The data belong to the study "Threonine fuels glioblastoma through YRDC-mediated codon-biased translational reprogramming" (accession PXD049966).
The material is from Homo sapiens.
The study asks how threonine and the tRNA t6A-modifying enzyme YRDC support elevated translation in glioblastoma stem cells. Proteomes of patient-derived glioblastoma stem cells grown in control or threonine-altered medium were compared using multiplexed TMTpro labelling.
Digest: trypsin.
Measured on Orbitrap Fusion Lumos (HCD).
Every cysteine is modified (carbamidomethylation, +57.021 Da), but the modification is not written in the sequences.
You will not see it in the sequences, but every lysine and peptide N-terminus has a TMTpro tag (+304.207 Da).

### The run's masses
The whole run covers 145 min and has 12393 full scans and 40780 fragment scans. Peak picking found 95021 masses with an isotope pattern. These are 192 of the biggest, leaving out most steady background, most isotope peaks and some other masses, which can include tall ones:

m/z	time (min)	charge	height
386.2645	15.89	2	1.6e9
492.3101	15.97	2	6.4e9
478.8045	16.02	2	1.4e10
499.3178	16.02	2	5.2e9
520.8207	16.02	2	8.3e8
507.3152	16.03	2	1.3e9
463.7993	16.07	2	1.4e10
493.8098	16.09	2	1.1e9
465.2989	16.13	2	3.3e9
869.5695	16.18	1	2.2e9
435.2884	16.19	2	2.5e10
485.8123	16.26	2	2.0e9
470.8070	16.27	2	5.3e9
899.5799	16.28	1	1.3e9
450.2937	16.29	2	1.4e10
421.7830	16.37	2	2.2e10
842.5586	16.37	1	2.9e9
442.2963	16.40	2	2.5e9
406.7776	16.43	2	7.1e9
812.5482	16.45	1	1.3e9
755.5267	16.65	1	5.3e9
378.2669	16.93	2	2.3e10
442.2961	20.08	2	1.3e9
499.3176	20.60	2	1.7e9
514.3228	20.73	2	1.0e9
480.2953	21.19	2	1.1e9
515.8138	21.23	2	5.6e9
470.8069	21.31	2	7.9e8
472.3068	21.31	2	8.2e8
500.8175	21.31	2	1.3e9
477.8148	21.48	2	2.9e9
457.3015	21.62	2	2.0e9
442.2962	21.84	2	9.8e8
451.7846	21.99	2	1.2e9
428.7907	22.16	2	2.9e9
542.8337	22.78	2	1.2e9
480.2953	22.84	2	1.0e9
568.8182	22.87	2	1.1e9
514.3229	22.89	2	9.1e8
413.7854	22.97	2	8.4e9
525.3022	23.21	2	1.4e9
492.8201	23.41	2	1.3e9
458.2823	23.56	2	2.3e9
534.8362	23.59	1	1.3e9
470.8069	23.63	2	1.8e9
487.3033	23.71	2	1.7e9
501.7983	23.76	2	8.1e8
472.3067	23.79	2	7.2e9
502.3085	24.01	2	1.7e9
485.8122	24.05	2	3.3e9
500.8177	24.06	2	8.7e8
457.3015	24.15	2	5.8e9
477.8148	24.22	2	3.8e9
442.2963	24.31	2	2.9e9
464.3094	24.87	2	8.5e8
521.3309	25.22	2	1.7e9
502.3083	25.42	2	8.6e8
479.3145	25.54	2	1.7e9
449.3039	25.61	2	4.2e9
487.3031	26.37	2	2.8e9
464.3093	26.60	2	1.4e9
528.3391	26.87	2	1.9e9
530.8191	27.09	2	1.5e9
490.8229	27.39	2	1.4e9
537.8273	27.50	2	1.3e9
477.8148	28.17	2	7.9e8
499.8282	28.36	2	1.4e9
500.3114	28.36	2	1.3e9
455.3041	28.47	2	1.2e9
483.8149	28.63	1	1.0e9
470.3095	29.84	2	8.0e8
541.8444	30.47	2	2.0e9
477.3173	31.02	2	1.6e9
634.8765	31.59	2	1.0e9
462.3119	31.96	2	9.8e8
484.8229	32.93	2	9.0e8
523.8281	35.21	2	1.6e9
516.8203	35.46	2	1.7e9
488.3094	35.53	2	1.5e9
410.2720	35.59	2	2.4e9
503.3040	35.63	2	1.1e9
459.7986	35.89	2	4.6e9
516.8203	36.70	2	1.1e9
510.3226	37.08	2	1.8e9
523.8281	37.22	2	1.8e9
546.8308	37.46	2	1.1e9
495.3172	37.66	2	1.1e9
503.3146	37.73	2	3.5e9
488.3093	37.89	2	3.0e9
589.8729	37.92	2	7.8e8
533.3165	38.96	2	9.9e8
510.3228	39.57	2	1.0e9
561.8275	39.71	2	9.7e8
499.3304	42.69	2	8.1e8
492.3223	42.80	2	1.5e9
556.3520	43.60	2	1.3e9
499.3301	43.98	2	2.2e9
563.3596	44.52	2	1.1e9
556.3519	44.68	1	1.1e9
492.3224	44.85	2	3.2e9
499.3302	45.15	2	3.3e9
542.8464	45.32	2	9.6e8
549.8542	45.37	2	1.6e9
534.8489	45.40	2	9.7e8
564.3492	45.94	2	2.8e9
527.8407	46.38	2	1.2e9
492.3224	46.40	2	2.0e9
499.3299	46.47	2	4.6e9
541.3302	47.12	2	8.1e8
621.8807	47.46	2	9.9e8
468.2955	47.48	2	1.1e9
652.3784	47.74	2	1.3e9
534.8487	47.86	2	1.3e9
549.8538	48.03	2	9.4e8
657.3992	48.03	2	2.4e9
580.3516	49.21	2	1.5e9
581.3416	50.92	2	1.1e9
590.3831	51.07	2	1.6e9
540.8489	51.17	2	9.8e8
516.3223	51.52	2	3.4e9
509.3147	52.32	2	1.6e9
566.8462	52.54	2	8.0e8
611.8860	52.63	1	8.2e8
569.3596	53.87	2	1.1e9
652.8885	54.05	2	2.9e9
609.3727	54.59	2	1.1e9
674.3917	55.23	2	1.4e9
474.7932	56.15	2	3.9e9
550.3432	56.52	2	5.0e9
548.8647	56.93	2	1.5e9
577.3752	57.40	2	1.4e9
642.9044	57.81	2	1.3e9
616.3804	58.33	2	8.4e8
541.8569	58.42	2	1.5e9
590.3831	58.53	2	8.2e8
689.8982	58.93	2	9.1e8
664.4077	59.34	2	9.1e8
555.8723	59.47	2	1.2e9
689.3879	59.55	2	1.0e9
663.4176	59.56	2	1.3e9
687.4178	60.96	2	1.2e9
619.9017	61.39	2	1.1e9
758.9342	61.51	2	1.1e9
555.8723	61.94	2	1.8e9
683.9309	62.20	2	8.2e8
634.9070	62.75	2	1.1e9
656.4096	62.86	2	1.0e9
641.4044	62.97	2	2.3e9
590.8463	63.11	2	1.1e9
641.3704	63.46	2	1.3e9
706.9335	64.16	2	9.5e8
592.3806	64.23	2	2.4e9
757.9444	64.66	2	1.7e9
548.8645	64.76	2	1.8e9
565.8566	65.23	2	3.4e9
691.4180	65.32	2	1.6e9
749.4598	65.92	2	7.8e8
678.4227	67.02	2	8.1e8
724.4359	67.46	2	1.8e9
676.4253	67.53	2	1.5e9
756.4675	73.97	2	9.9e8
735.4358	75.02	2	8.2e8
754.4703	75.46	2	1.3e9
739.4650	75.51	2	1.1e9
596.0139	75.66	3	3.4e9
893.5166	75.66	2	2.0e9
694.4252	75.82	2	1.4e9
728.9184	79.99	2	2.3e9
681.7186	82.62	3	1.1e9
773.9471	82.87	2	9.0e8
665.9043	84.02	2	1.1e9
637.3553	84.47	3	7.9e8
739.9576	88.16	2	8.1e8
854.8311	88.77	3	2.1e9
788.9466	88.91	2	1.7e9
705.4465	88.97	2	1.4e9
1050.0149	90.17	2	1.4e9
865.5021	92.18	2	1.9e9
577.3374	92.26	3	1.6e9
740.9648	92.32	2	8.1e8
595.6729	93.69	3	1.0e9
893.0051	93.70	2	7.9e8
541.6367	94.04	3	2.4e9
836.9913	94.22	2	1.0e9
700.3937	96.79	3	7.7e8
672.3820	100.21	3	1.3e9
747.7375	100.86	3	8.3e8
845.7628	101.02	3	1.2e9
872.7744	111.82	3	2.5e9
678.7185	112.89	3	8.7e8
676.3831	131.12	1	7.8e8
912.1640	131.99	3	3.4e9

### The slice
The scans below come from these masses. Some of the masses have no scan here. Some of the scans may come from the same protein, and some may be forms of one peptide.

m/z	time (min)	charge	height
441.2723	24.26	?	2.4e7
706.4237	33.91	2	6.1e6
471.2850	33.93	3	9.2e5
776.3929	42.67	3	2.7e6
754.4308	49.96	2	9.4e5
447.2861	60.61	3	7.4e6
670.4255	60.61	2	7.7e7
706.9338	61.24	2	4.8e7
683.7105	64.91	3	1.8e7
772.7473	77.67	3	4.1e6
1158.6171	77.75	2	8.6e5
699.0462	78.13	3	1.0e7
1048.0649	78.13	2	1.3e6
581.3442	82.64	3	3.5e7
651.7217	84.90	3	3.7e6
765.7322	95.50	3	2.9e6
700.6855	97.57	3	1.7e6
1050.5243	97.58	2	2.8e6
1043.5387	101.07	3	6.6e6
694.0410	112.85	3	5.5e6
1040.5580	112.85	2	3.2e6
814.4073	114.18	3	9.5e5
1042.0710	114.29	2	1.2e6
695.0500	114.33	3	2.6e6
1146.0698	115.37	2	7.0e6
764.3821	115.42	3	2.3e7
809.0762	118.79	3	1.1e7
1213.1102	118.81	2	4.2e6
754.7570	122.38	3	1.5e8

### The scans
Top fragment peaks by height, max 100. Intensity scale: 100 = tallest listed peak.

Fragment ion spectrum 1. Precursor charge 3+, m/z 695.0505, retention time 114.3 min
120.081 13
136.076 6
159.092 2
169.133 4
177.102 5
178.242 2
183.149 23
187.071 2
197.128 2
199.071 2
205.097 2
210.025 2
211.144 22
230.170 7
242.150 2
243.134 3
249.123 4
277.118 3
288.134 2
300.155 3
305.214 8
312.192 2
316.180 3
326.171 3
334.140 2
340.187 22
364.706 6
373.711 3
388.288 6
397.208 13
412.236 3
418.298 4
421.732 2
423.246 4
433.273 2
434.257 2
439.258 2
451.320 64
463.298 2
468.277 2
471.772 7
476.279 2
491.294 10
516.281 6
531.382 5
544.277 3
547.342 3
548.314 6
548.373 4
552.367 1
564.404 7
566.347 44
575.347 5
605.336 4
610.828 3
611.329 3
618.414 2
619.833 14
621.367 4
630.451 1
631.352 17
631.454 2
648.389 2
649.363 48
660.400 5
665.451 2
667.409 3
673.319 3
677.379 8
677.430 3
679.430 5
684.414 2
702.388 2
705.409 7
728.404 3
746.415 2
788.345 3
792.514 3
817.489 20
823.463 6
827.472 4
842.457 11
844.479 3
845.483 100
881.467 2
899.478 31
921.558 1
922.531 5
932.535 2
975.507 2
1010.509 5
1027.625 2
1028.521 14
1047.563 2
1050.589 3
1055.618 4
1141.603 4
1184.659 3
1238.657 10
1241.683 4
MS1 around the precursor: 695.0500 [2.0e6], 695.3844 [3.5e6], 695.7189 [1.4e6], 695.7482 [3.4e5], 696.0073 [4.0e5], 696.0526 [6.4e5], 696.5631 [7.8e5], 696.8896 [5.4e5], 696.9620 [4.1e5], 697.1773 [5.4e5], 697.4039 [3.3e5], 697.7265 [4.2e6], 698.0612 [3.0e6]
First choice: WGTPVPLEGFEDK
Confidence: 99%
Not ruled out: none
Source protein: Methionine--tRNA ligase, cytoplasmic (MARS1, P56192)
Explained peaks: 120.081 -> imm(F), 159.092 -> imm(W), 169.133 -> internal PV-CO, 177.102 -> internal GF-CO, 183.149 -> internal PL-CO, 187.071 -> internal EG, 197.128 -> internal PV, 205.097 -> internal GF, 211.144 -> internal PL, 243.134 -> internal LE, 249.123 -> internal FE-CO, 277.118 -> internal FE, 300.155 -> internal LEG, 305.214 -> tag ion, 334.140 -> internal EGF, 340.187 -> internal PLE, 397.208 -> internal PLEG, 421.732 -> y4^2, 439.258 -> internal VPLE, 451.320 -> y1, 463.298 -> a1, 491.294 -> b1, 544.277 -> internal PLEGF, 548.314 -> b2, 566.347 -> y2, 610.828 -> y8-H2O^2, 611.329 -> y8-H2O^2 M+1, 619.833 -> y8^2, 621.367 -> a3, 631.352 -> b3-H2O, 649.363 -> b3, 673.319 -> internal PLEGFE, 677.379 -> y3-H2O, 728.404 -> b4-H2O, 746.415 -> b4, 817.489 -> a5, 827.472 -> b5-H2O, 842.457 -> y4, 845.483 -> b5, 881.467 -> y5-H2O, 899.478 -> y5, 1010.509 -> y6-H2O, 1027.625 -> a7, 1028.521 -> y6, 1055.618 -> b7, 1141.603 -> y7, 1184.659 -> b8, 1238.657 -> y8, 1241.683 -> b9
Apparently also in the isolation window: QLNYVQLEIDIK (3+), giving 564.404 -> y2, 660.400 -> b3, 679.430 -> y3, 792.514 -> y4, 823.463 -> b4, 921.558 -> y5, 922.531 -> b5, 1050.589 -> b6

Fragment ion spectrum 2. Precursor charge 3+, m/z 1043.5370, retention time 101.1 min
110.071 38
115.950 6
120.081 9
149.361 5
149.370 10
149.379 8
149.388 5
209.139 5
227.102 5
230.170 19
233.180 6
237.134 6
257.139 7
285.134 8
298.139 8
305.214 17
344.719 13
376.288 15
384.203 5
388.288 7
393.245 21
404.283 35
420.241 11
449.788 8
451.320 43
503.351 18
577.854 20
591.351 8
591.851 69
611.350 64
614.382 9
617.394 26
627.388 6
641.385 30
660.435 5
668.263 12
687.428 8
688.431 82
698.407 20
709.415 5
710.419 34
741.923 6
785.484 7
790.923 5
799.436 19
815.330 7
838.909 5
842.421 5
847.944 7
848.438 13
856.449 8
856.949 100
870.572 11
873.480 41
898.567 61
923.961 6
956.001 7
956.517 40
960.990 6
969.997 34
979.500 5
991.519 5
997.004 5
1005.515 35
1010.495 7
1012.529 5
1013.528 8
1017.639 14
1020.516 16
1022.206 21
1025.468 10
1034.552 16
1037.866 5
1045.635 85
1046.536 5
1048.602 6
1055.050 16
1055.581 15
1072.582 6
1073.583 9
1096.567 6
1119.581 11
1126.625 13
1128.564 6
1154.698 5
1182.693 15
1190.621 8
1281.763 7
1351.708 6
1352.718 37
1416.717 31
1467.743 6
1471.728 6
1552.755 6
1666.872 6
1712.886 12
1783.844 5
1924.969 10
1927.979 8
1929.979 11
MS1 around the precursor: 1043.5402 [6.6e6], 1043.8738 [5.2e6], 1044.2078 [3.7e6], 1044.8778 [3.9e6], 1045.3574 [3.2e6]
First choice: VVNAPIFHVNSDDPEAVM(+15.99)YVCK
Confidence: 99%
Not ruled out: none
Source protein: 2-oxoglutarate dehydrogenase complex component E1 (OGDH, Q02218)
Explained peaks: 110.071 -> imm(H), 120.081 -> imm(F), 209.139 -> internal HV-CO, 227.102 -> internal PE, 237.134 -> internal HV, 257.139 -> internal FH-CO, 285.134 -> internal FH, 298.139 -> internal PEA, 305.214 -> tag ion, 376.288 -> a1, 384.203 -> internal FHV, 404.283 -> b1, 451.320 -> y1, 503.351 -> b2, 591.851 -> b8^2, 611.350 -> y2, 617.394 -> b3, 641.385 -> b9^2, 660.435 -> a4, 688.431 -> b4, 698.407 -> b10^2, 710.419 -> y3, 741.923 -> b11^2, 785.484 -> b5, 790.923 -> b12-NH3^2, 799.436 -> b12^2, 847.944 -> b13-H2O^2, 848.438 -> b13-NH3^2, 856.449 -> y4-NH3, 856.949 -> b13^2, 870.572 -> a6, 873.480 -> y4, 898.567 -> b6, 956.517 -> y5-CH4SO, 960.990 -> b15-H2O^2, 969.997 -> b15^2, 997.004 -> b16-NH3^2, 1005.515 -> b16^2, 1017.639 -> a7, 1020.516 -> y5, 1022.206 -> precursor-CH4SO^3, 1037.866 -> precursor-NH3^3, 1045.635 -> b7, 1046.536 -> b17-NH3^2, 1055.050 -> b17^2, 1055.581 -> y6-CH4SO, 1119.581 -> y6, 1126.625 -> y7-CH4SO, 1128.564 -> b18^2, 1154.698 -> a8, 1182.693 -> b8, 1190.621 -> y7, 1281.763 -> b9, 1352.718 -> y9-CH4SO, 1416.717 -> y9, 1467.743 -> y10-CH4SO, 1712.886 -> b13, 1783.844 -> y13-CH4SO

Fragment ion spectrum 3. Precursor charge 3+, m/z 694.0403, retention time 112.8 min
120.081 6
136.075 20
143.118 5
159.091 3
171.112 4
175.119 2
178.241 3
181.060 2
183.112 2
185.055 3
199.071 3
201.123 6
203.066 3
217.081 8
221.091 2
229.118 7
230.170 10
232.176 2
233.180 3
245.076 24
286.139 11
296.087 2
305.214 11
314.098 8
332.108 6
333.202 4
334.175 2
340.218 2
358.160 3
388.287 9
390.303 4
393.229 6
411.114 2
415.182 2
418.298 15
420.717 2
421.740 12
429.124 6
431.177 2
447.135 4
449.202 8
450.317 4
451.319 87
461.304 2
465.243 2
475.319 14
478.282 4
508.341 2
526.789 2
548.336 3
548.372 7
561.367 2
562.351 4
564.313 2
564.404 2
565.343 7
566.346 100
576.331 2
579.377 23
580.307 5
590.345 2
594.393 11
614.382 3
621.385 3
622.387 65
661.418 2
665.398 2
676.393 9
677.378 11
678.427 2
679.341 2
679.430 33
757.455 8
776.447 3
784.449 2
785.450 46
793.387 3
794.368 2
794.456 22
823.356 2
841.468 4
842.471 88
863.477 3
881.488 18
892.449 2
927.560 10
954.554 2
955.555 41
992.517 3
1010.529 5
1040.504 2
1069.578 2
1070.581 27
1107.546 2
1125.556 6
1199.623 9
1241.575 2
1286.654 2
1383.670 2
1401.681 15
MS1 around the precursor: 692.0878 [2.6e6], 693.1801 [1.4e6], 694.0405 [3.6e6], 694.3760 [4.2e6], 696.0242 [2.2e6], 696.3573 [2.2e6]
First choice: LGFYGLDESDLDK
Confidence: 99%
Not ruled out: none
Source protein: 2-oxoglutarate dehydrogenase complex component E1 (OGDH, Q02218)
Explained peaks: 120.081 -> imm(F), 136.075 -> imm(Y), 143.118 -> internal GL-CO, 171.112 -> internal GL, 185.055 -> internal SD-H2O, 199.071 -> internal ES-H2O, 201.123 -> internal LD-CO, 203.066 -> internal SD, 217.081 -> internal ES, 221.091 -> internal YG, 229.118 -> internal LD, 245.076 -> internal DE, 286.139 -> internal GLD, 305.214 -> tag ion, 314.098 -> internal DES-H2O, 332.108 -> internal DES, 334.175 -> internal YGL, 340.218 -> y3^2, 358.160 -> internal LDE, 390.303 -> a1, 415.182 -> internal GLDE, 418.298 -> b1, 431.177 -> internal SDLD, 447.135 -> internal DESD, 449.202 -> internal YGLD, 451.319 -> y1, 475.319 -> b2, 548.336 -> y2-H2O, 566.346 -> y2, 594.393 -> a3, 622.387 -> b3, 661.418 -> y3-H2O, 679.430 -> y3, 757.455 -> a4, 776.447 -> y4-H2O, 785.450 -> b4, 794.456 -> y4, 842.471 -> b5, 863.477 -> y5-H2O, 881.488 -> y5, 927.560 -> a6, 955.555 -> b6, 992.517 -> y6-H2O, 1010.529 -> y6, 1070.581 -> b7, 1107.546 -> y7-H2O, 1125.556 -> y7, 1199.623 -> b8, 1286.654 -> b9, 1383.670 -> b10-H2O, 1401.681 -> b10

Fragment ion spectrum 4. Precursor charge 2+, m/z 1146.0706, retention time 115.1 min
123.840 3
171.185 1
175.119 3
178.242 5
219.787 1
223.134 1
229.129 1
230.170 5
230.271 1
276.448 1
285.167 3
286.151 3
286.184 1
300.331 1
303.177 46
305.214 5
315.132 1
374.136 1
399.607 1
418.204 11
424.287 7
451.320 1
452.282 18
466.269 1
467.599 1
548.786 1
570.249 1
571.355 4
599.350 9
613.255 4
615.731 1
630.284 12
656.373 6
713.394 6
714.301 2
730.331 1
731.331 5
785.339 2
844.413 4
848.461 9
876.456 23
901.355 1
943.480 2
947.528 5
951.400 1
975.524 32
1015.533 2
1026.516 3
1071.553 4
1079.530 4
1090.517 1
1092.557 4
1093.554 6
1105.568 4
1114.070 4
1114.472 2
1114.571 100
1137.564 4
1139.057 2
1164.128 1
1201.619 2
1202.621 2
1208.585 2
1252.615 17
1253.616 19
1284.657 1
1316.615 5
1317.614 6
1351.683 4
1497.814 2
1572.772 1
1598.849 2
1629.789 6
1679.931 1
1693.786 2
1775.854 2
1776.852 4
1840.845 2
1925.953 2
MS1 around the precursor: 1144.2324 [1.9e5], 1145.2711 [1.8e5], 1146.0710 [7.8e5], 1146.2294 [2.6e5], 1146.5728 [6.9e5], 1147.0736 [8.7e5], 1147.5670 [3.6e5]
First choice: FFGGYVPEM(+15.99)VLTPDDQR
Confidence: 99%
Not ruled out: none
Source protein: Methionine--tRNA ligase, cytoplasmic (MARS1, P56192)
Explained peaks: 175.119 -> y1, 285.167 -> y2-H2O, 286.151 -> y2-NH3, 303.177 -> y2, 305.214 -> tag ion, 374.136 -> internal PEM(+15.99), 418.204 -> y3, 424.287 -> a1, 452.282 -> b1, 571.355 -> a2, 599.350 -> b2, 613.255 -> y5-NH3, 630.284 -> y5, 656.373 -> b3, 713.394 -> b4, 714.301 -> y6-NH3, 731.331 -> y6, 844.413 -> y7, 848.461 -> a5, 876.456 -> b5, 943.480 -> y8, 947.528 -> a6, 975.524 -> b6, 1026.516 -> y9-CH4SO, 1090.517 -> y9, 1114.070 -> precursor-CH4SO^2, 1137.564 -> precursor-NH3^2, 1201.619 -> b8, 1202.621 -> b8 M+1, 1252.615 -> y11-CH4SO, 1253.616 -> y11-CH4SO M+1, 1284.657 -> b9-CH4SO, 1316.615 -> y11, 1317.614 -> y11 M+1, 1351.683 -> y12-CH4SO, 1775.854 -> y16-CH4SO, 1776.852 -> y16-CH4SO M+1

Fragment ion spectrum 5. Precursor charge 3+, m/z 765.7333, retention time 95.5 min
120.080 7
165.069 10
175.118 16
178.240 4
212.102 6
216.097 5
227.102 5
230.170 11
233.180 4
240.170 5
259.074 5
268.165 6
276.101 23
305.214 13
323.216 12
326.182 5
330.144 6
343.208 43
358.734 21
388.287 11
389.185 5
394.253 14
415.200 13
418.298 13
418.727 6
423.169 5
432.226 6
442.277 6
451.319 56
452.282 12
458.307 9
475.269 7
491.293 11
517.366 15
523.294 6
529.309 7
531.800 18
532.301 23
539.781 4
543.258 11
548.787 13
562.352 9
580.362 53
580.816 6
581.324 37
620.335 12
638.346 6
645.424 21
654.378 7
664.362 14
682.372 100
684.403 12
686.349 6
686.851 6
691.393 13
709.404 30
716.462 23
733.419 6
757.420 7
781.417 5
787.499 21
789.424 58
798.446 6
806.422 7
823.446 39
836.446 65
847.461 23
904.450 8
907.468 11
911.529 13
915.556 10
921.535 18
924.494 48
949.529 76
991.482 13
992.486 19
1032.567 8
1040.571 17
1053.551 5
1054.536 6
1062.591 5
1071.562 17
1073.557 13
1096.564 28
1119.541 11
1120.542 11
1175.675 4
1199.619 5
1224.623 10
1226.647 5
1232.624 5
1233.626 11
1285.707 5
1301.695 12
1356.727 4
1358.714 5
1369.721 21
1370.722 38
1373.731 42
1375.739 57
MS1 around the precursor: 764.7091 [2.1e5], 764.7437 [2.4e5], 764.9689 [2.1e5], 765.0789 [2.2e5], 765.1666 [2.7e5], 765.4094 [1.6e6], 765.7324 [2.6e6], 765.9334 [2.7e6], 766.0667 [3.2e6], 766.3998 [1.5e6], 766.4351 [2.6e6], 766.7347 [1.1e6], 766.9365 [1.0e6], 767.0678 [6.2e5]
First choice: FETPGIM(+15.99)QFTNEEK
Confidence: 99%
Not ruled out: none
Source protein: 2-oxoglutarate dehydrogenase complex component E1 (OGDH, Q02218)
Explained peaks: 120.080 -> imm(F), 216.097 -> internal TN, 268.165 -> internal PGI, 276.101 -> internal M(+15.99)Q, 305.214 -> tag ion, 389.185 -> internal IM(+15.99)Q, 415.200 -> internal PGIM(+15.99), 423.169 -> internal M(+15.99)QF, 451.319 -> y1, 452.282 -> b1, 543.258 -> internal PGIM(+15.99)Q, 562.352 -> y2-H2O, 580.362 -> y2, 581.324 -> b2, 654.378 -> a3, 664.362 -> b3-H2O, 682.372 -> b3, 691.393 -> y3-H2O, 709.404 -> y3, 806.422 -> y4-NH3, 823.446 -> y4, 836.446 -> b5, 907.468 -> y5-NH3, 921.535 -> a6, 924.494 -> y5, 949.529 -> b6, 1032.567 -> b7-CH4SO, 1053.551 -> y6-H2O, 1054.536 -> y6-NH3, 1071.562 -> y6, 1096.564 -> b7, 1199.619 -> y7, 1224.623 -> b8
Apparently also in the isolation window: LVQAAQM(+15.99)LQSDPYSVPAR (3+), giving 175.118 -> y1, 343.208 -> y3, 442.277 -> y4, 517.366 -> b2, 529.309 -> y5, 645.424 -> b3, 716.462 -> b4, 787.499 -> b5, 789.424 -> y7, 904.450 -> y8, 915.556 -> b6, 991.482 -> y9, 1062.591 -> b7, 1119.541 -> y10, 1175.675 -> b8, 1232.624 -> y11

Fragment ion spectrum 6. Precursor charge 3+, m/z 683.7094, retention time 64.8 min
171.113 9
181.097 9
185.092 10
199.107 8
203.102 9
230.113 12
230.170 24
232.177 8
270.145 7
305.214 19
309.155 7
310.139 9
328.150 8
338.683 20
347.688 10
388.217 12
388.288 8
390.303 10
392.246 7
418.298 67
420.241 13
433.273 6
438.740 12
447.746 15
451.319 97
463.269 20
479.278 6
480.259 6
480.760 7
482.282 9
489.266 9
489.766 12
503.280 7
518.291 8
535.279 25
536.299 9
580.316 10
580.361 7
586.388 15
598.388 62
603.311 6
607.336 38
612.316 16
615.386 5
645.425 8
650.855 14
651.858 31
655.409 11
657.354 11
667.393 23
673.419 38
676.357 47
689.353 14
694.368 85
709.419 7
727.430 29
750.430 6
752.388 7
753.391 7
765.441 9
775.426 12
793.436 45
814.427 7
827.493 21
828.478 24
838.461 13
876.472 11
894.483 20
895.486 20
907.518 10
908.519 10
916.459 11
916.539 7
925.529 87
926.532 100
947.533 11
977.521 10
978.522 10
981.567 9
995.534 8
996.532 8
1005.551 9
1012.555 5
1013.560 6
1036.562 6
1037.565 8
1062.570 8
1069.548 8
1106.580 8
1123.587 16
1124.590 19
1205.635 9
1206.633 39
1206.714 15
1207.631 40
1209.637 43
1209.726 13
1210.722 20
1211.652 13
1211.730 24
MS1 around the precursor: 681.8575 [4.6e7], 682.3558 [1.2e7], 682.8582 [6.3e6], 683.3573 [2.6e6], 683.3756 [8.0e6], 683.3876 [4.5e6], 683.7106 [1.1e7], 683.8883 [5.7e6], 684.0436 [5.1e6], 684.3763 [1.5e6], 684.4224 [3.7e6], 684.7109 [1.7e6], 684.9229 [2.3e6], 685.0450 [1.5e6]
First choice: unknown

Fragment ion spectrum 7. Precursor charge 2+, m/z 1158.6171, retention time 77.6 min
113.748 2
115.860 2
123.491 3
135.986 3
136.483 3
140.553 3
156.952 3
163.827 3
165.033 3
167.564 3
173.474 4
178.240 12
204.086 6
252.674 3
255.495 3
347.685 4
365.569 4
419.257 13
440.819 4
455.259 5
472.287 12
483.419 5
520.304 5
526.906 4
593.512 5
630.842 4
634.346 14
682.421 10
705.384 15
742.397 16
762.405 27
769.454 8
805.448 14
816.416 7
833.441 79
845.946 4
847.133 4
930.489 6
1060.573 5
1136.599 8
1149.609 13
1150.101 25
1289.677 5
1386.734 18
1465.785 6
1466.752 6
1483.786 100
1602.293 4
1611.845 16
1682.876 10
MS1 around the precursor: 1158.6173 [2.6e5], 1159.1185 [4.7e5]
First choice: NTNAGAPPGTAYQSPLPLSR
Confidence: 99%
Not ruled out: none
Source protein: 2-oxoglutarate dehydrogenase complex component E1 (OGDH, Q02218)
Explained peaks: 419.257 -> b1, 455.259 -> y4-NH3, 472.287 -> y4, 520.304 -> b2, 634.346 -> b3, 682.421 -> y6, 705.384 -> b4, 742.397 -> y14^2, 762.405 -> b5, 769.454 -> y7, 805.448 -> a6, 816.416 -> b6-NH3, 833.441 -> b6, 930.489 -> b7, 1060.573 -> y9, 1149.609 -> precursor-H2O^2, 1150.101 -> precursor-NH3^2, 1289.677 -> y12, 1386.734 -> y13, 1465.785 -> y14-H2O, 1466.752 -> y14-NH3, 1483.786 -> y14, 1611.845 -> y16, 1682.876 -> y17

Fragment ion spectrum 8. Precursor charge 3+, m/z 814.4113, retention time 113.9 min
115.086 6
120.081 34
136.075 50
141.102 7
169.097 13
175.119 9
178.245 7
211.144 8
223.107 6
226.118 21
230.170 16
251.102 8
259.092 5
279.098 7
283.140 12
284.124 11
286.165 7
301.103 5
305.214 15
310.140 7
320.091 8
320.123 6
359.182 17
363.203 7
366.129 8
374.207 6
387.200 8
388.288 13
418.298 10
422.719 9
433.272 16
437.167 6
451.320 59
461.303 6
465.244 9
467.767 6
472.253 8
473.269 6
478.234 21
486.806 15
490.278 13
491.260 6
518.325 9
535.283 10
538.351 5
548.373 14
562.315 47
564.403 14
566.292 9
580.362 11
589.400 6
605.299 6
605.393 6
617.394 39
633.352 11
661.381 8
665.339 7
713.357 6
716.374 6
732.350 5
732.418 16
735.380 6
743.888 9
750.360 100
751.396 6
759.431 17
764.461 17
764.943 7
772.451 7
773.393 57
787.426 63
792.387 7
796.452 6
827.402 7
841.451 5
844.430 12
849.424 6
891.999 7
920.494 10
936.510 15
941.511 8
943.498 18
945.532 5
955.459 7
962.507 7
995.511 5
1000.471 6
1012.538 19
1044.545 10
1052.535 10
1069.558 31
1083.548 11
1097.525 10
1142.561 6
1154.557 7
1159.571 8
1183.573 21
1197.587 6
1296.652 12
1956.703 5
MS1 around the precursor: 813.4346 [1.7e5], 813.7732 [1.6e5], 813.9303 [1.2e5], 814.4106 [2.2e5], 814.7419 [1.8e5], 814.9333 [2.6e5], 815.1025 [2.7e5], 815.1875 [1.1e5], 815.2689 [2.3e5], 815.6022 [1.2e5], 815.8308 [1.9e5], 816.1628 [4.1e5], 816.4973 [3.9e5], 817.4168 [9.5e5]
First choice: GVGVFGDM(+15.99)AQDTGIPADIW(+15.99)R
Confidence: 75%
Not ruled out: other (25%)
Source protein: Methionine--tRNA ligase, cytoplasmic (MARS1, P56192), if the peptide is right
Explained peaks: 120.081 -> imm(F), 175.119 -> y1, 284.124 -> internal PAD, 305.214 -> tag ion, 320.091 -> internal GDM(+15.99), 320.123 -> internal FGD, 359.182 -> y2-H2O, 387.200 -> y6^2, 461.303 -> b2, 472.253 -> y8^2, 490.278 -> y3, 518.325 -> b3, 589.400 -> a4, 605.299 -> y4, 617.394 -> b4, 764.461 -> b5, 773.393 -> y6, 936.510 -> b7, 943.498 -> y8, 1044.545 -> y9, 1083.548 -> b8, 1159.571 -> y10

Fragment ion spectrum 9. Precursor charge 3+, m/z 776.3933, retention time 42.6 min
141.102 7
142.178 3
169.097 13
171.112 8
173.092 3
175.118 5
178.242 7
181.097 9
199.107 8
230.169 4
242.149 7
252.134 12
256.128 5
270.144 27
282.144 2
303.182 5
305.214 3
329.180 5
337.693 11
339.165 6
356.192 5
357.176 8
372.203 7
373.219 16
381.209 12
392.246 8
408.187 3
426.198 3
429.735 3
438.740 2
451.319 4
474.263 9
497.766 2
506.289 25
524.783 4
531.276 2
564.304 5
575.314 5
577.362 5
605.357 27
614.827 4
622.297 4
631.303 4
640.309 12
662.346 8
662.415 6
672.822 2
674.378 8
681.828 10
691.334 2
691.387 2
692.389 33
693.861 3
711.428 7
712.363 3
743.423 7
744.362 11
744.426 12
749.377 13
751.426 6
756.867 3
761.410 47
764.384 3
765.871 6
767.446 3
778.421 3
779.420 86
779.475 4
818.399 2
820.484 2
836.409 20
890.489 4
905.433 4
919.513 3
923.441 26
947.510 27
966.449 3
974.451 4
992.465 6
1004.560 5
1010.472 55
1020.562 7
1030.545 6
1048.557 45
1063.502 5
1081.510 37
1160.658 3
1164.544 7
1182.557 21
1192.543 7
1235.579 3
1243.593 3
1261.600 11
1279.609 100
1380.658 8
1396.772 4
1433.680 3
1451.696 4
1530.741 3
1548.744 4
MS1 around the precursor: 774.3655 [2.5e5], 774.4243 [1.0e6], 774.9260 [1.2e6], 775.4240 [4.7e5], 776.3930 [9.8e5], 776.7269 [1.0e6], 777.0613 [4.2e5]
First choice: SNVSSPATPTASSSSSTTPTR
Confidence: 99%
Not ruled out: none
Source protein: TP53-binding protein 1 (TP53BP1, Q12888)
Explained peaks: 141.102 -> internal PA-CO, 169.097 -> internal PA, 171.112 -> internal TP-CO, 173.092 -> internal AT, 175.118 -> y1, 181.097 -> internal TP-H2O, 199.107 -> internal TP, 252.134 -> internal PAT-H2O, 256.128 -> internal SPA, 270.144 -> internal PAT, 305.214 -> tag ion, 356.192 -> y3-NH3, 357.176 -> internal SPAT, 373.219 -> y3, 392.246 -> b1, 474.263 -> y4, 506.289 -> b2, 575.314 -> y5, 577.362 -> a3, 605.357 -> b3, 631.303 -> y13-H2O^2, 640.309 -> y13^2, 662.346 -> y6, 674.378 -> b4-H2O, 681.828 -> y14-H2O^2, 692.389 -> b4, 749.377 -> y7, 751.426 -> a5, 761.410 -> b5-H2O, 765.871 -> y16-H2O^2, 779.420 -> b5, 818.399 -> y17^2, 836.409 -> y8, 905.433 -> y9-H2O, 919.513 -> a7, 923.441 -> y9, 947.510 -> b7, 992.465 -> y10-H2O, 1010.472 -> y10, 1020.562 -> a8, 1030.545 -> b8-H2O, 1048.557 -> b8, 1063.502 -> y11-H2O, 1081.510 -> y11, 1164.544 -> y12-H2O, 1182.557 -> y12, 1261.600 -> y13-H2O, 1279.609 -> y13, 1380.658 -> y14, 1433.680 -> y15-H2O, 1451.696 -> y15, 1530.741 -> y16-H2O, 1548.744 -> y16

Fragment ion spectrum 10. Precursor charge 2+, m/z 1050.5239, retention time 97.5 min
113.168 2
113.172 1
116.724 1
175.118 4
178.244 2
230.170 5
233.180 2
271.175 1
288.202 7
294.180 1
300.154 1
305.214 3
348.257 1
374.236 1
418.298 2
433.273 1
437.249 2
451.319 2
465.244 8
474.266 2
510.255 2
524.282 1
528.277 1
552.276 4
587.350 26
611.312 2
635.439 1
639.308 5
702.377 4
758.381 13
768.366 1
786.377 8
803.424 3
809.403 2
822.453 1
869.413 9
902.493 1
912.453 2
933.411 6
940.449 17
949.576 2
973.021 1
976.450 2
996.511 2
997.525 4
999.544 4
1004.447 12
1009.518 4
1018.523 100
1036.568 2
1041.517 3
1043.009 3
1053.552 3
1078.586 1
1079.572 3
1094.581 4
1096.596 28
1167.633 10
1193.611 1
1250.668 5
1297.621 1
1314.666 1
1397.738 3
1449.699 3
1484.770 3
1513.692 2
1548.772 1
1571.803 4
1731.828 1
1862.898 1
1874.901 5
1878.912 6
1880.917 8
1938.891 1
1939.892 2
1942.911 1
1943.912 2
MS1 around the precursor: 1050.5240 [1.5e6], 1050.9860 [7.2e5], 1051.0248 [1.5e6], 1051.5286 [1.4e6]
First choice: CSSFM(+15.99)APPVTDLGELR
Confidence: 99%
Not ruled out: none
Source protein: Oxygen-dependent coproporphyrinogen-III oxidase, mitochondrial (CPOX, P36551)
Explained peaks: 175.118 -> y1, 271.175 -> y2-NH3, 288.202 -> y2, 294.180 -> internal PPV, 300.154 -> internal LGE, 305.214 -> tag ion, 437.249 -> a1, 465.244 -> b1, 474.266 -> y4, 510.255 -> internal PPVTD, 524.282 -> a2, 552.276 -> b2, 587.350 -> y5, 611.312 -> a3, 639.308 -> b3, 702.377 -> y6, 758.381 -> a4, 768.366 -> b4-H2O, 786.377 -> b4, 803.424 -> y7, 809.403 -> y15-H2O^2, 869.413 -> b5-CH4SO, 902.493 -> y8, 933.411 -> b5, 940.449 -> b6-CH4SO, 976.450 -> a6, 999.544 -> y9, 1004.447 -> b6, 1018.523 -> precursor-CH4SO^2, 1041.517 -> precursor-H2O^2, 1078.586 -> y10-H2O, 1079.572 -> y10-NH3, 1096.596 -> y10, 1167.633 -> y11, 1250.668 -> y12-CH4SO, 1297.621 -> b9, 1314.666 -> y12, 1397.738 -> y13-CH4SO, 1449.699 -> b11-CH4SO, 1484.770 -> y14-CH4SO, 1513.692 -> b11, 1548.772 -> y14, 1571.803 -> y15-CH4SO

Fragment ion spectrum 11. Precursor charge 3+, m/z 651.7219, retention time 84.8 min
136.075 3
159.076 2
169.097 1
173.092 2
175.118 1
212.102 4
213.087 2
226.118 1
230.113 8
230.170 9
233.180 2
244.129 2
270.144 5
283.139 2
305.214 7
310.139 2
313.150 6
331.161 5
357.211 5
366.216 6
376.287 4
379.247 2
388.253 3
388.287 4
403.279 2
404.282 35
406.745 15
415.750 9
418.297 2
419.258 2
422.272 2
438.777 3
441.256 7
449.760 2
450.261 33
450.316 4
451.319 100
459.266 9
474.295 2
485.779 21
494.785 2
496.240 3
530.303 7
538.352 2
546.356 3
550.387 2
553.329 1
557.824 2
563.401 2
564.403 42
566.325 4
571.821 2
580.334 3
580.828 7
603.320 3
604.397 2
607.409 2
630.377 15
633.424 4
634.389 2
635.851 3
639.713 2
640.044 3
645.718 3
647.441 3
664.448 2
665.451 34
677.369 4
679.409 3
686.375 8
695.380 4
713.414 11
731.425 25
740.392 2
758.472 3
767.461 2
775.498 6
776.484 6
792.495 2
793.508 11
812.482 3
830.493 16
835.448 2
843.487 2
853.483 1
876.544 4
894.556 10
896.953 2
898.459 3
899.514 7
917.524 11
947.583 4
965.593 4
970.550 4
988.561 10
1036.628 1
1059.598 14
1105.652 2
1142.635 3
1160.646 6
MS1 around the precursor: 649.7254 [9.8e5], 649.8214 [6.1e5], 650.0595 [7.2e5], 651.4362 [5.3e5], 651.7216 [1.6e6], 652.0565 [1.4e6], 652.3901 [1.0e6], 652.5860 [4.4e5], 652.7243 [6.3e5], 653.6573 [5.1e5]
First choice: VPETVSAATQTIK
Confidence: 99%
Not ruled out: none
Source protein: TP53-binding protein 1 (TP53BP1, Q12888)
Explained peaks: 159.076 -> internal SA, 173.092 -> internal AT, 212.102 -> internal TQ-H2O, 226.118 -> internal AAT-H2O, 230.113 -> internal TQ, 244.129 -> internal AAT, 305.214 -> tag ion, 313.150 -> internal TQT-H2O, 331.161 -> internal TQT, 376.287 -> a1, 388.253 -> y4-H2O^2, 404.282 -> b1, 438.777 -> y5-H2O^2, 451.319 -> y1, 474.295 -> y6-H2O^2, 553.329 -> y8-H2O^2, 564.403 -> y2, 630.377 -> b3, 645.718 -> precursor-H2O^3, 647.441 -> y3-H2O, 665.451 -> y3, 713.414 -> b4-H2O, 731.425 -> b4, 775.498 -> y4-H2O, 776.484 -> y4-NH3, 793.508 -> y4, 812.482 -> b5-H2O, 830.493 -> b5, 876.544 -> y5-H2O, 894.556 -> y5, 899.514 -> b6-H2O, 917.524 -> b6, 947.583 -> y6-H2O, 965.593 -> y6, 970.550 -> b7-H2O, 988.561 -> b7, 1036.628 -> y7, 1059.598 -> b8, 1105.652 -> y8-H2O, 1142.635 -> b9-H2O, 1160.646 -> b9

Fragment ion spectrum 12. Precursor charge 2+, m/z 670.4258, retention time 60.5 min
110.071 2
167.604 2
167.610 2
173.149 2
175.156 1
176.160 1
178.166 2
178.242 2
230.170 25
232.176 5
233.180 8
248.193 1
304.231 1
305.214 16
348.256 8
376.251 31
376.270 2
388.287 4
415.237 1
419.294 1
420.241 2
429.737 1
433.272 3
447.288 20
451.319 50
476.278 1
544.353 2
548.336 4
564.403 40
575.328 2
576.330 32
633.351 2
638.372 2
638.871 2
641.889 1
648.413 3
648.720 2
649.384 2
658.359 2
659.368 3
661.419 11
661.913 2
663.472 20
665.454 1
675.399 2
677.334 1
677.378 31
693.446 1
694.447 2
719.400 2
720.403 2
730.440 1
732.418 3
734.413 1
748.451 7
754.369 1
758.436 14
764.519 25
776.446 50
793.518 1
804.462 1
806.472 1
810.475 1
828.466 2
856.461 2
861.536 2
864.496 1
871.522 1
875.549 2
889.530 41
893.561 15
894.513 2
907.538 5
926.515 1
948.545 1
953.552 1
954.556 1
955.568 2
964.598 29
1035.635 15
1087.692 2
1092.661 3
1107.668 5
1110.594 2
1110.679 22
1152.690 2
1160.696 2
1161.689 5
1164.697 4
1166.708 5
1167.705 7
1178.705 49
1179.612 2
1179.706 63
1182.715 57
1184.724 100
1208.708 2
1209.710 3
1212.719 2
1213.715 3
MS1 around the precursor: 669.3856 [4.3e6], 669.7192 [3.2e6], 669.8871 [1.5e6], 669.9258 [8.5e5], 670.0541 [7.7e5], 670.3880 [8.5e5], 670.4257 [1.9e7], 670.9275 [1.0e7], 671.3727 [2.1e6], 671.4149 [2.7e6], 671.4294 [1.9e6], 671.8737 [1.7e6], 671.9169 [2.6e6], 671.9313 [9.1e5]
First choice: AAETVLK
Confidence: 99%
Not ruled out: none
Source protein: Methionine--tRNA ligase, cytoplasmic (MARS1, P56192)
Explained peaks: 305.214 -> tag ion, 348.256 -> a1, 376.251 -> b1, 419.294 -> a2, 447.288 -> b2, 451.319 -> y1, 548.336 -> a3, 564.403 -> y2, 576.330 -> b3, 649.384 -> a4, 659.368 -> b4-H2O, 661.419 -> precursor-H2O^2, 661.913 -> precursor-NH3^2, 663.472 -> y3, 677.378 -> b4, 748.451 -> a5, 758.436 -> b5-H2O, 764.519 -> y4, 776.446 -> b5, 861.536 -> a6, 871.522 -> b6-H2O, 875.549 -> y5-H2O, 889.530 -> b6, 893.561 -> y5, 964.598 -> y6

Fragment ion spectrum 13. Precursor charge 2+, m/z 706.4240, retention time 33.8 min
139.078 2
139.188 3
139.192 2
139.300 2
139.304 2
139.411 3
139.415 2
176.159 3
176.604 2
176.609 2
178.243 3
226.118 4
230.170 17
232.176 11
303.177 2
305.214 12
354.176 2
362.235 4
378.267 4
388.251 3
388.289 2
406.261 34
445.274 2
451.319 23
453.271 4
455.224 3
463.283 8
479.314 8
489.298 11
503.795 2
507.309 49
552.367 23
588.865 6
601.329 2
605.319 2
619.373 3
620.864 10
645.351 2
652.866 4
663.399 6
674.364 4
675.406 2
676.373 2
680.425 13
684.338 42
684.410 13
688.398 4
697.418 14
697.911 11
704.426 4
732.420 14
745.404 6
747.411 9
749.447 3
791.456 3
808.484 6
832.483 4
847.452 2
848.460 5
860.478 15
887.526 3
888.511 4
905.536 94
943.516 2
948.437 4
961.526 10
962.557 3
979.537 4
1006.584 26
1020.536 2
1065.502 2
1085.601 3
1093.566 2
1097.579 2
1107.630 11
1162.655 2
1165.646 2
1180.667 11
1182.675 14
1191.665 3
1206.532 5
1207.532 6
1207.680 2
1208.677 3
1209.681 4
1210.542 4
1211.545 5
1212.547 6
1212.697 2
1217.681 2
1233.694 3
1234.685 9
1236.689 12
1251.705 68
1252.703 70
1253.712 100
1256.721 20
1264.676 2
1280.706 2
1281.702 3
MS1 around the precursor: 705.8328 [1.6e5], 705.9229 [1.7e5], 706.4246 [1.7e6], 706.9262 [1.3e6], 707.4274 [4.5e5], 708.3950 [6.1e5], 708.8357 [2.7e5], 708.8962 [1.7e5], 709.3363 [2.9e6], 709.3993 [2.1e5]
First choice: TTPQQTK
Confidence: 99%
Not ruled out: none
Source protein: Methionine--tRNA ligase, cytoplasmic (MARS1, P56192)
Explained peaks: 305.214 -> tag ion, 354.176 -> internal PQQ, 378.267 -> a1, 406.261 -> b1, 451.319 -> y1, 453.271 -> y5^2, 455.224 -> internal TPQQ, 479.314 -> a2, 489.298 -> b2-H2O, 503.795 -> y6^2, 507.309 -> b2, 552.367 -> y2, 663.399 -> y3-NH3, 680.425 -> y3, 697.418 -> precursor-H2O^2, 697.911 -> precursor-NH3^2, 704.426 -> a4, 732.420 -> b4, 791.456 -> y4-NH3, 808.484 -> y4, 832.483 -> a5, 860.478 -> b5, 887.526 -> y5-H2O, 888.511 -> y5-NH3, 905.536 -> y5, 943.516 -> b6-H2O, 961.526 -> b6, 1006.584 -> y6

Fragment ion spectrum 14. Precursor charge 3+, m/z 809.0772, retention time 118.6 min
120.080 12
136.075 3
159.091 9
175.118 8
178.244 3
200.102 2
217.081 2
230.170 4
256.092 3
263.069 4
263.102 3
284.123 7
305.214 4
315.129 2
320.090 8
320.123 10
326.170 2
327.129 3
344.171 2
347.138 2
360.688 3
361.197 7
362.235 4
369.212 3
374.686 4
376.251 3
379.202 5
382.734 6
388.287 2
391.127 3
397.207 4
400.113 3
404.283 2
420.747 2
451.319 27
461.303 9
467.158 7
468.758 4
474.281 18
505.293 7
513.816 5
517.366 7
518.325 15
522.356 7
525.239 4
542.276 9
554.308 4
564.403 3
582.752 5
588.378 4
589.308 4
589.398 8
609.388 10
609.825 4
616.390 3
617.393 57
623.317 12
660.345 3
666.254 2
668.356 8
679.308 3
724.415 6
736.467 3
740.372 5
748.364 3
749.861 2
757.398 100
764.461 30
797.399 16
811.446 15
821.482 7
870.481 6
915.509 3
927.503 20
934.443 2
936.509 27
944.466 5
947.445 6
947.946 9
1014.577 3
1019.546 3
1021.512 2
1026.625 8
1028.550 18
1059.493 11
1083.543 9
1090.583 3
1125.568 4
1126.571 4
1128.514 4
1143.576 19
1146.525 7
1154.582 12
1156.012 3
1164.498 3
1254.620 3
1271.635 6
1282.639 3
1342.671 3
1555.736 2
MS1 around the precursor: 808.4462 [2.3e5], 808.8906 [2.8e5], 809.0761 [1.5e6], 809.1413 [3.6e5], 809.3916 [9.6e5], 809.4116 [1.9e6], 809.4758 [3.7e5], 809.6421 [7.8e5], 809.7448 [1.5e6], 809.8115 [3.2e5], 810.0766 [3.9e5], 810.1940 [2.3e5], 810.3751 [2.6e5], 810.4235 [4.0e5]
First choice: GVGVFGDM(+15.99)AQDTGIPADIWR
Confidence: 99%
Not ruled out: none
Source protein: Methionine--tRNA ligase, cytoplasmic (MARS1, P56192)
Explained peaks: 120.080 -> imm(F), 159.091 -> imm(W), 175.118 -> y1, 200.102 -> internal AQ, 217.081 -> internal DT, 263.069 -> internal DM(+15.99), 284.123 -> internal PAD, 305.214 -> tag ion, 315.129 -> internal AQD, 320.090 -> internal GDM(+15.99), 320.123 -> internal FGD, 344.171 -> y2-NH3, 347.138 -> internal M(+15.99)AQ, 361.197 -> y2, 362.235 -> b1, 369.212 -> internal TGIP, 379.202 -> y6^2, 391.127 -> internal GDM(+15.99)A, 397.207 -> internal IPAD, 461.303 -> b2, 467.158 -> internal FGDM(+15.99), 474.281 -> y3, 518.325 -> b3, 589.308 -> y4, 589.398 -> a4, 617.393 -> b4, 660.345 -> y5, 736.467 -> a5, 740.372 -> y6-NH3, 757.398 -> y6, 764.461 -> b5, 821.482 -> b6, 870.481 -> y7, 927.503 -> y8, 936.509 -> b7, 1019.546 -> b8-CH4SO, 1028.550 -> y9, 1083.543 -> b8, 1090.583 -> b9-CH4SO, 1125.568 -> y10-H2O, 1126.571 -> y10-H2O M+1, 1143.576 -> y10, 1154.582 -> b9, 1254.620 -> y11-NH3, 1271.635 -> y11, 1282.639 -> b10, 1342.671 -> y12, 1555.736 -> b13

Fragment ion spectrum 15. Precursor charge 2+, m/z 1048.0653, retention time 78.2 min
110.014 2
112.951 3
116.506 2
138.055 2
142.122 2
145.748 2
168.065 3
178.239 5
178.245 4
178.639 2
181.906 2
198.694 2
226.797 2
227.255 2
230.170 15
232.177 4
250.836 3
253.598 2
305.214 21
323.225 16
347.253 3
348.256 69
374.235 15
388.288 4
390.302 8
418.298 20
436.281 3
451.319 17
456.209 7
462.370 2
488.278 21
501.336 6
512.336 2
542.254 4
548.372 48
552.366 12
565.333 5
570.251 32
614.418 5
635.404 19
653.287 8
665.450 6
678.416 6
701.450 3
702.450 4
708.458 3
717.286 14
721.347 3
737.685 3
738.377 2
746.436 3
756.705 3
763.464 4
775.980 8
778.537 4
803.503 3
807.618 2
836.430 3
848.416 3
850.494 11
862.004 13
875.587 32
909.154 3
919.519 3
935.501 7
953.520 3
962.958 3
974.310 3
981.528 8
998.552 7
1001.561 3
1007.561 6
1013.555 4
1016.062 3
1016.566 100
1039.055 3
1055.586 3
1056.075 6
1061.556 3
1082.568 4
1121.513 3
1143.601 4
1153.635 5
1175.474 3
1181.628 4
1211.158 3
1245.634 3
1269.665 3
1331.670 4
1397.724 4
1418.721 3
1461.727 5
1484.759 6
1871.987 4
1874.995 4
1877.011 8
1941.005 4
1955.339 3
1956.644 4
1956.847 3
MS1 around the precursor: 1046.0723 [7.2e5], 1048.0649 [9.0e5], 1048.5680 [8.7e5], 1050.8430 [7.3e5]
First choice: LM(+15.99)LSTSEYSQSPK
Confidence: 99%
Not ruled out: none
Source protein: TP53-binding protein 1 (TP53BP1, Q12888)
Explained peaks: 305.214 -> tag ion, 390.302 -> a1, 418.298 -> b1, 451.319 -> y1, 501.336 -> b2-CH4SO, 548.372 -> y2, 565.333 -> b2, 614.418 -> b3-CH4SO, 635.404 -> y3, 678.416 -> b3, 701.450 -> b4-CH4SO, 746.436 -> y4-NH3, 763.464 -> y4, 850.494 -> y5, 953.520 -> b6, 1013.555 -> y6, 1016.062 -> precursor-CH4SO^2, 1039.055 -> precursor-H2O^2, 1082.568 -> b7, 1181.628 -> b8-CH4SO, 1245.634 -> b8

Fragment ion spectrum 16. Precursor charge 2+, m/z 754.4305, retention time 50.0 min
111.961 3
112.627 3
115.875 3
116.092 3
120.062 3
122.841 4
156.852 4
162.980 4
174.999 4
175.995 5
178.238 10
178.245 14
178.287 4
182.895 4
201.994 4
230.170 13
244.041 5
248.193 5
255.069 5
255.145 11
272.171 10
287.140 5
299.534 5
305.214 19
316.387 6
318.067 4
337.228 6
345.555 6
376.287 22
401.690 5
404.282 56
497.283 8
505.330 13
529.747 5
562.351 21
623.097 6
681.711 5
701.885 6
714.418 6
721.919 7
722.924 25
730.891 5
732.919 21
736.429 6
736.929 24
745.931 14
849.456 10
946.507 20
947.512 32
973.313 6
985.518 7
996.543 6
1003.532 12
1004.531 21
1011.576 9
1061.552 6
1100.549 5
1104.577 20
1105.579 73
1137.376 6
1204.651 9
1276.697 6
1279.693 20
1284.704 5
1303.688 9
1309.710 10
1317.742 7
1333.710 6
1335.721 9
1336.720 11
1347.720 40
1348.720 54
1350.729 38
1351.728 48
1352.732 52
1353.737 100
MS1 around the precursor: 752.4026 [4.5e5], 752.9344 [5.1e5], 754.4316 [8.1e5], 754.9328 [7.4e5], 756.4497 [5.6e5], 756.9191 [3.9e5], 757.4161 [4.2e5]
First choice: unknown

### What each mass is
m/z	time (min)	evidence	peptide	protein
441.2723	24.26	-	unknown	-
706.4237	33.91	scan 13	TTPQQTK	MARS1
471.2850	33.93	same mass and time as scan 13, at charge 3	TTPQQTK	MARS1
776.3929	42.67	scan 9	SNVSSPATPTASSSSSTTPTR	TP53BP1
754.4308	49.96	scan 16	unknown	-
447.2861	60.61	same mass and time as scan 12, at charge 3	AAETVLK	MARS1
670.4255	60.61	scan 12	AAETVLK	MARS1
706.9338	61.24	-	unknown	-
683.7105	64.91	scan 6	unknown	-
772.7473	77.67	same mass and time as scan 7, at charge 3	NTNAGAPPGTAYQSPLPLSR	OGDH
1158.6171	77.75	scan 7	NTNAGAPPGTAYQSPLPLSR	OGDH
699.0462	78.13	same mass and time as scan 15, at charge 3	LM(+15.99)LSTSEYSQSPK	TP53BP1
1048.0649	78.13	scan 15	LM(+15.99)LSTSEYSQSPK	TP53BP1
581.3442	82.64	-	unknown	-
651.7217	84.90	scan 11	VPETVSAATQTIK	TP53BP1
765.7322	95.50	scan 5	FETPGIM(+15.99)QFTNEEK	OGDH
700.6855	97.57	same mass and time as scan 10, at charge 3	CSSFM(+15.99)APPVTDLGELR	CPOX
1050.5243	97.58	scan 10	CSSFM(+15.99)APPVTDLGELR	CPOX
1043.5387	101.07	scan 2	VVNAPIFHVNSDDPEAVM(+15.99)YVCK	OGDH
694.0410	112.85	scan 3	LGFYGLDESDLDK	OGDH
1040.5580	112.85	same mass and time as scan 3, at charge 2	LGFYGLDESDLDK	OGDH
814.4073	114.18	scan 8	GVGVFGDM(+15.99)AQDTGIPADIW(+15.99)R (uncertain)	MARS1, if the peptide is right
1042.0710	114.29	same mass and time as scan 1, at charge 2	WGTPVPLEGFEDK	MARS1
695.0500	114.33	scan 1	WGTPVPLEGFEDK	MARS1
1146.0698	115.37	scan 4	FFGGYVPEM(+15.99)VLTPDDQR	MARS1
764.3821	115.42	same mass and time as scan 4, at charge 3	FFGGYVPEM(+15.99)VLTPDDQR	MARS1
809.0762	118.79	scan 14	GVGVFGDM(+15.99)AQDTGIPADIWR	MARS1
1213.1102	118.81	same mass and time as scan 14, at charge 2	GVGVFGDM(+15.99)AQDTGIPADIWR	MARS1
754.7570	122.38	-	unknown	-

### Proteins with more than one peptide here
- Scans 1, 4, 12, 13 and 14: 5 peptides of Methionine--tRNA ligase, cytoplasmic (MARS1, P56192). These scans cover residues 185-191, 358-364, 501-513, 599-618 and 664-680 of its 900 residues. Scan 8 may belong here too.
- Scans 2, 3, 5 and 7: 4 peptides of 2-oxoglutarate dehydrogenase complex component E1 (OGDH, Q02218). These scans cover residues 82-101, 172-184, 238-251 and 467-488 of its 1023 residues.
- Scans 9, 11 and 15: 3 peptides of TP53-binding protein 1 (TP53BP1, Q12888). These scans cover residues 515-527, 1163-1175 and 1631-1651 of its 1972 residues.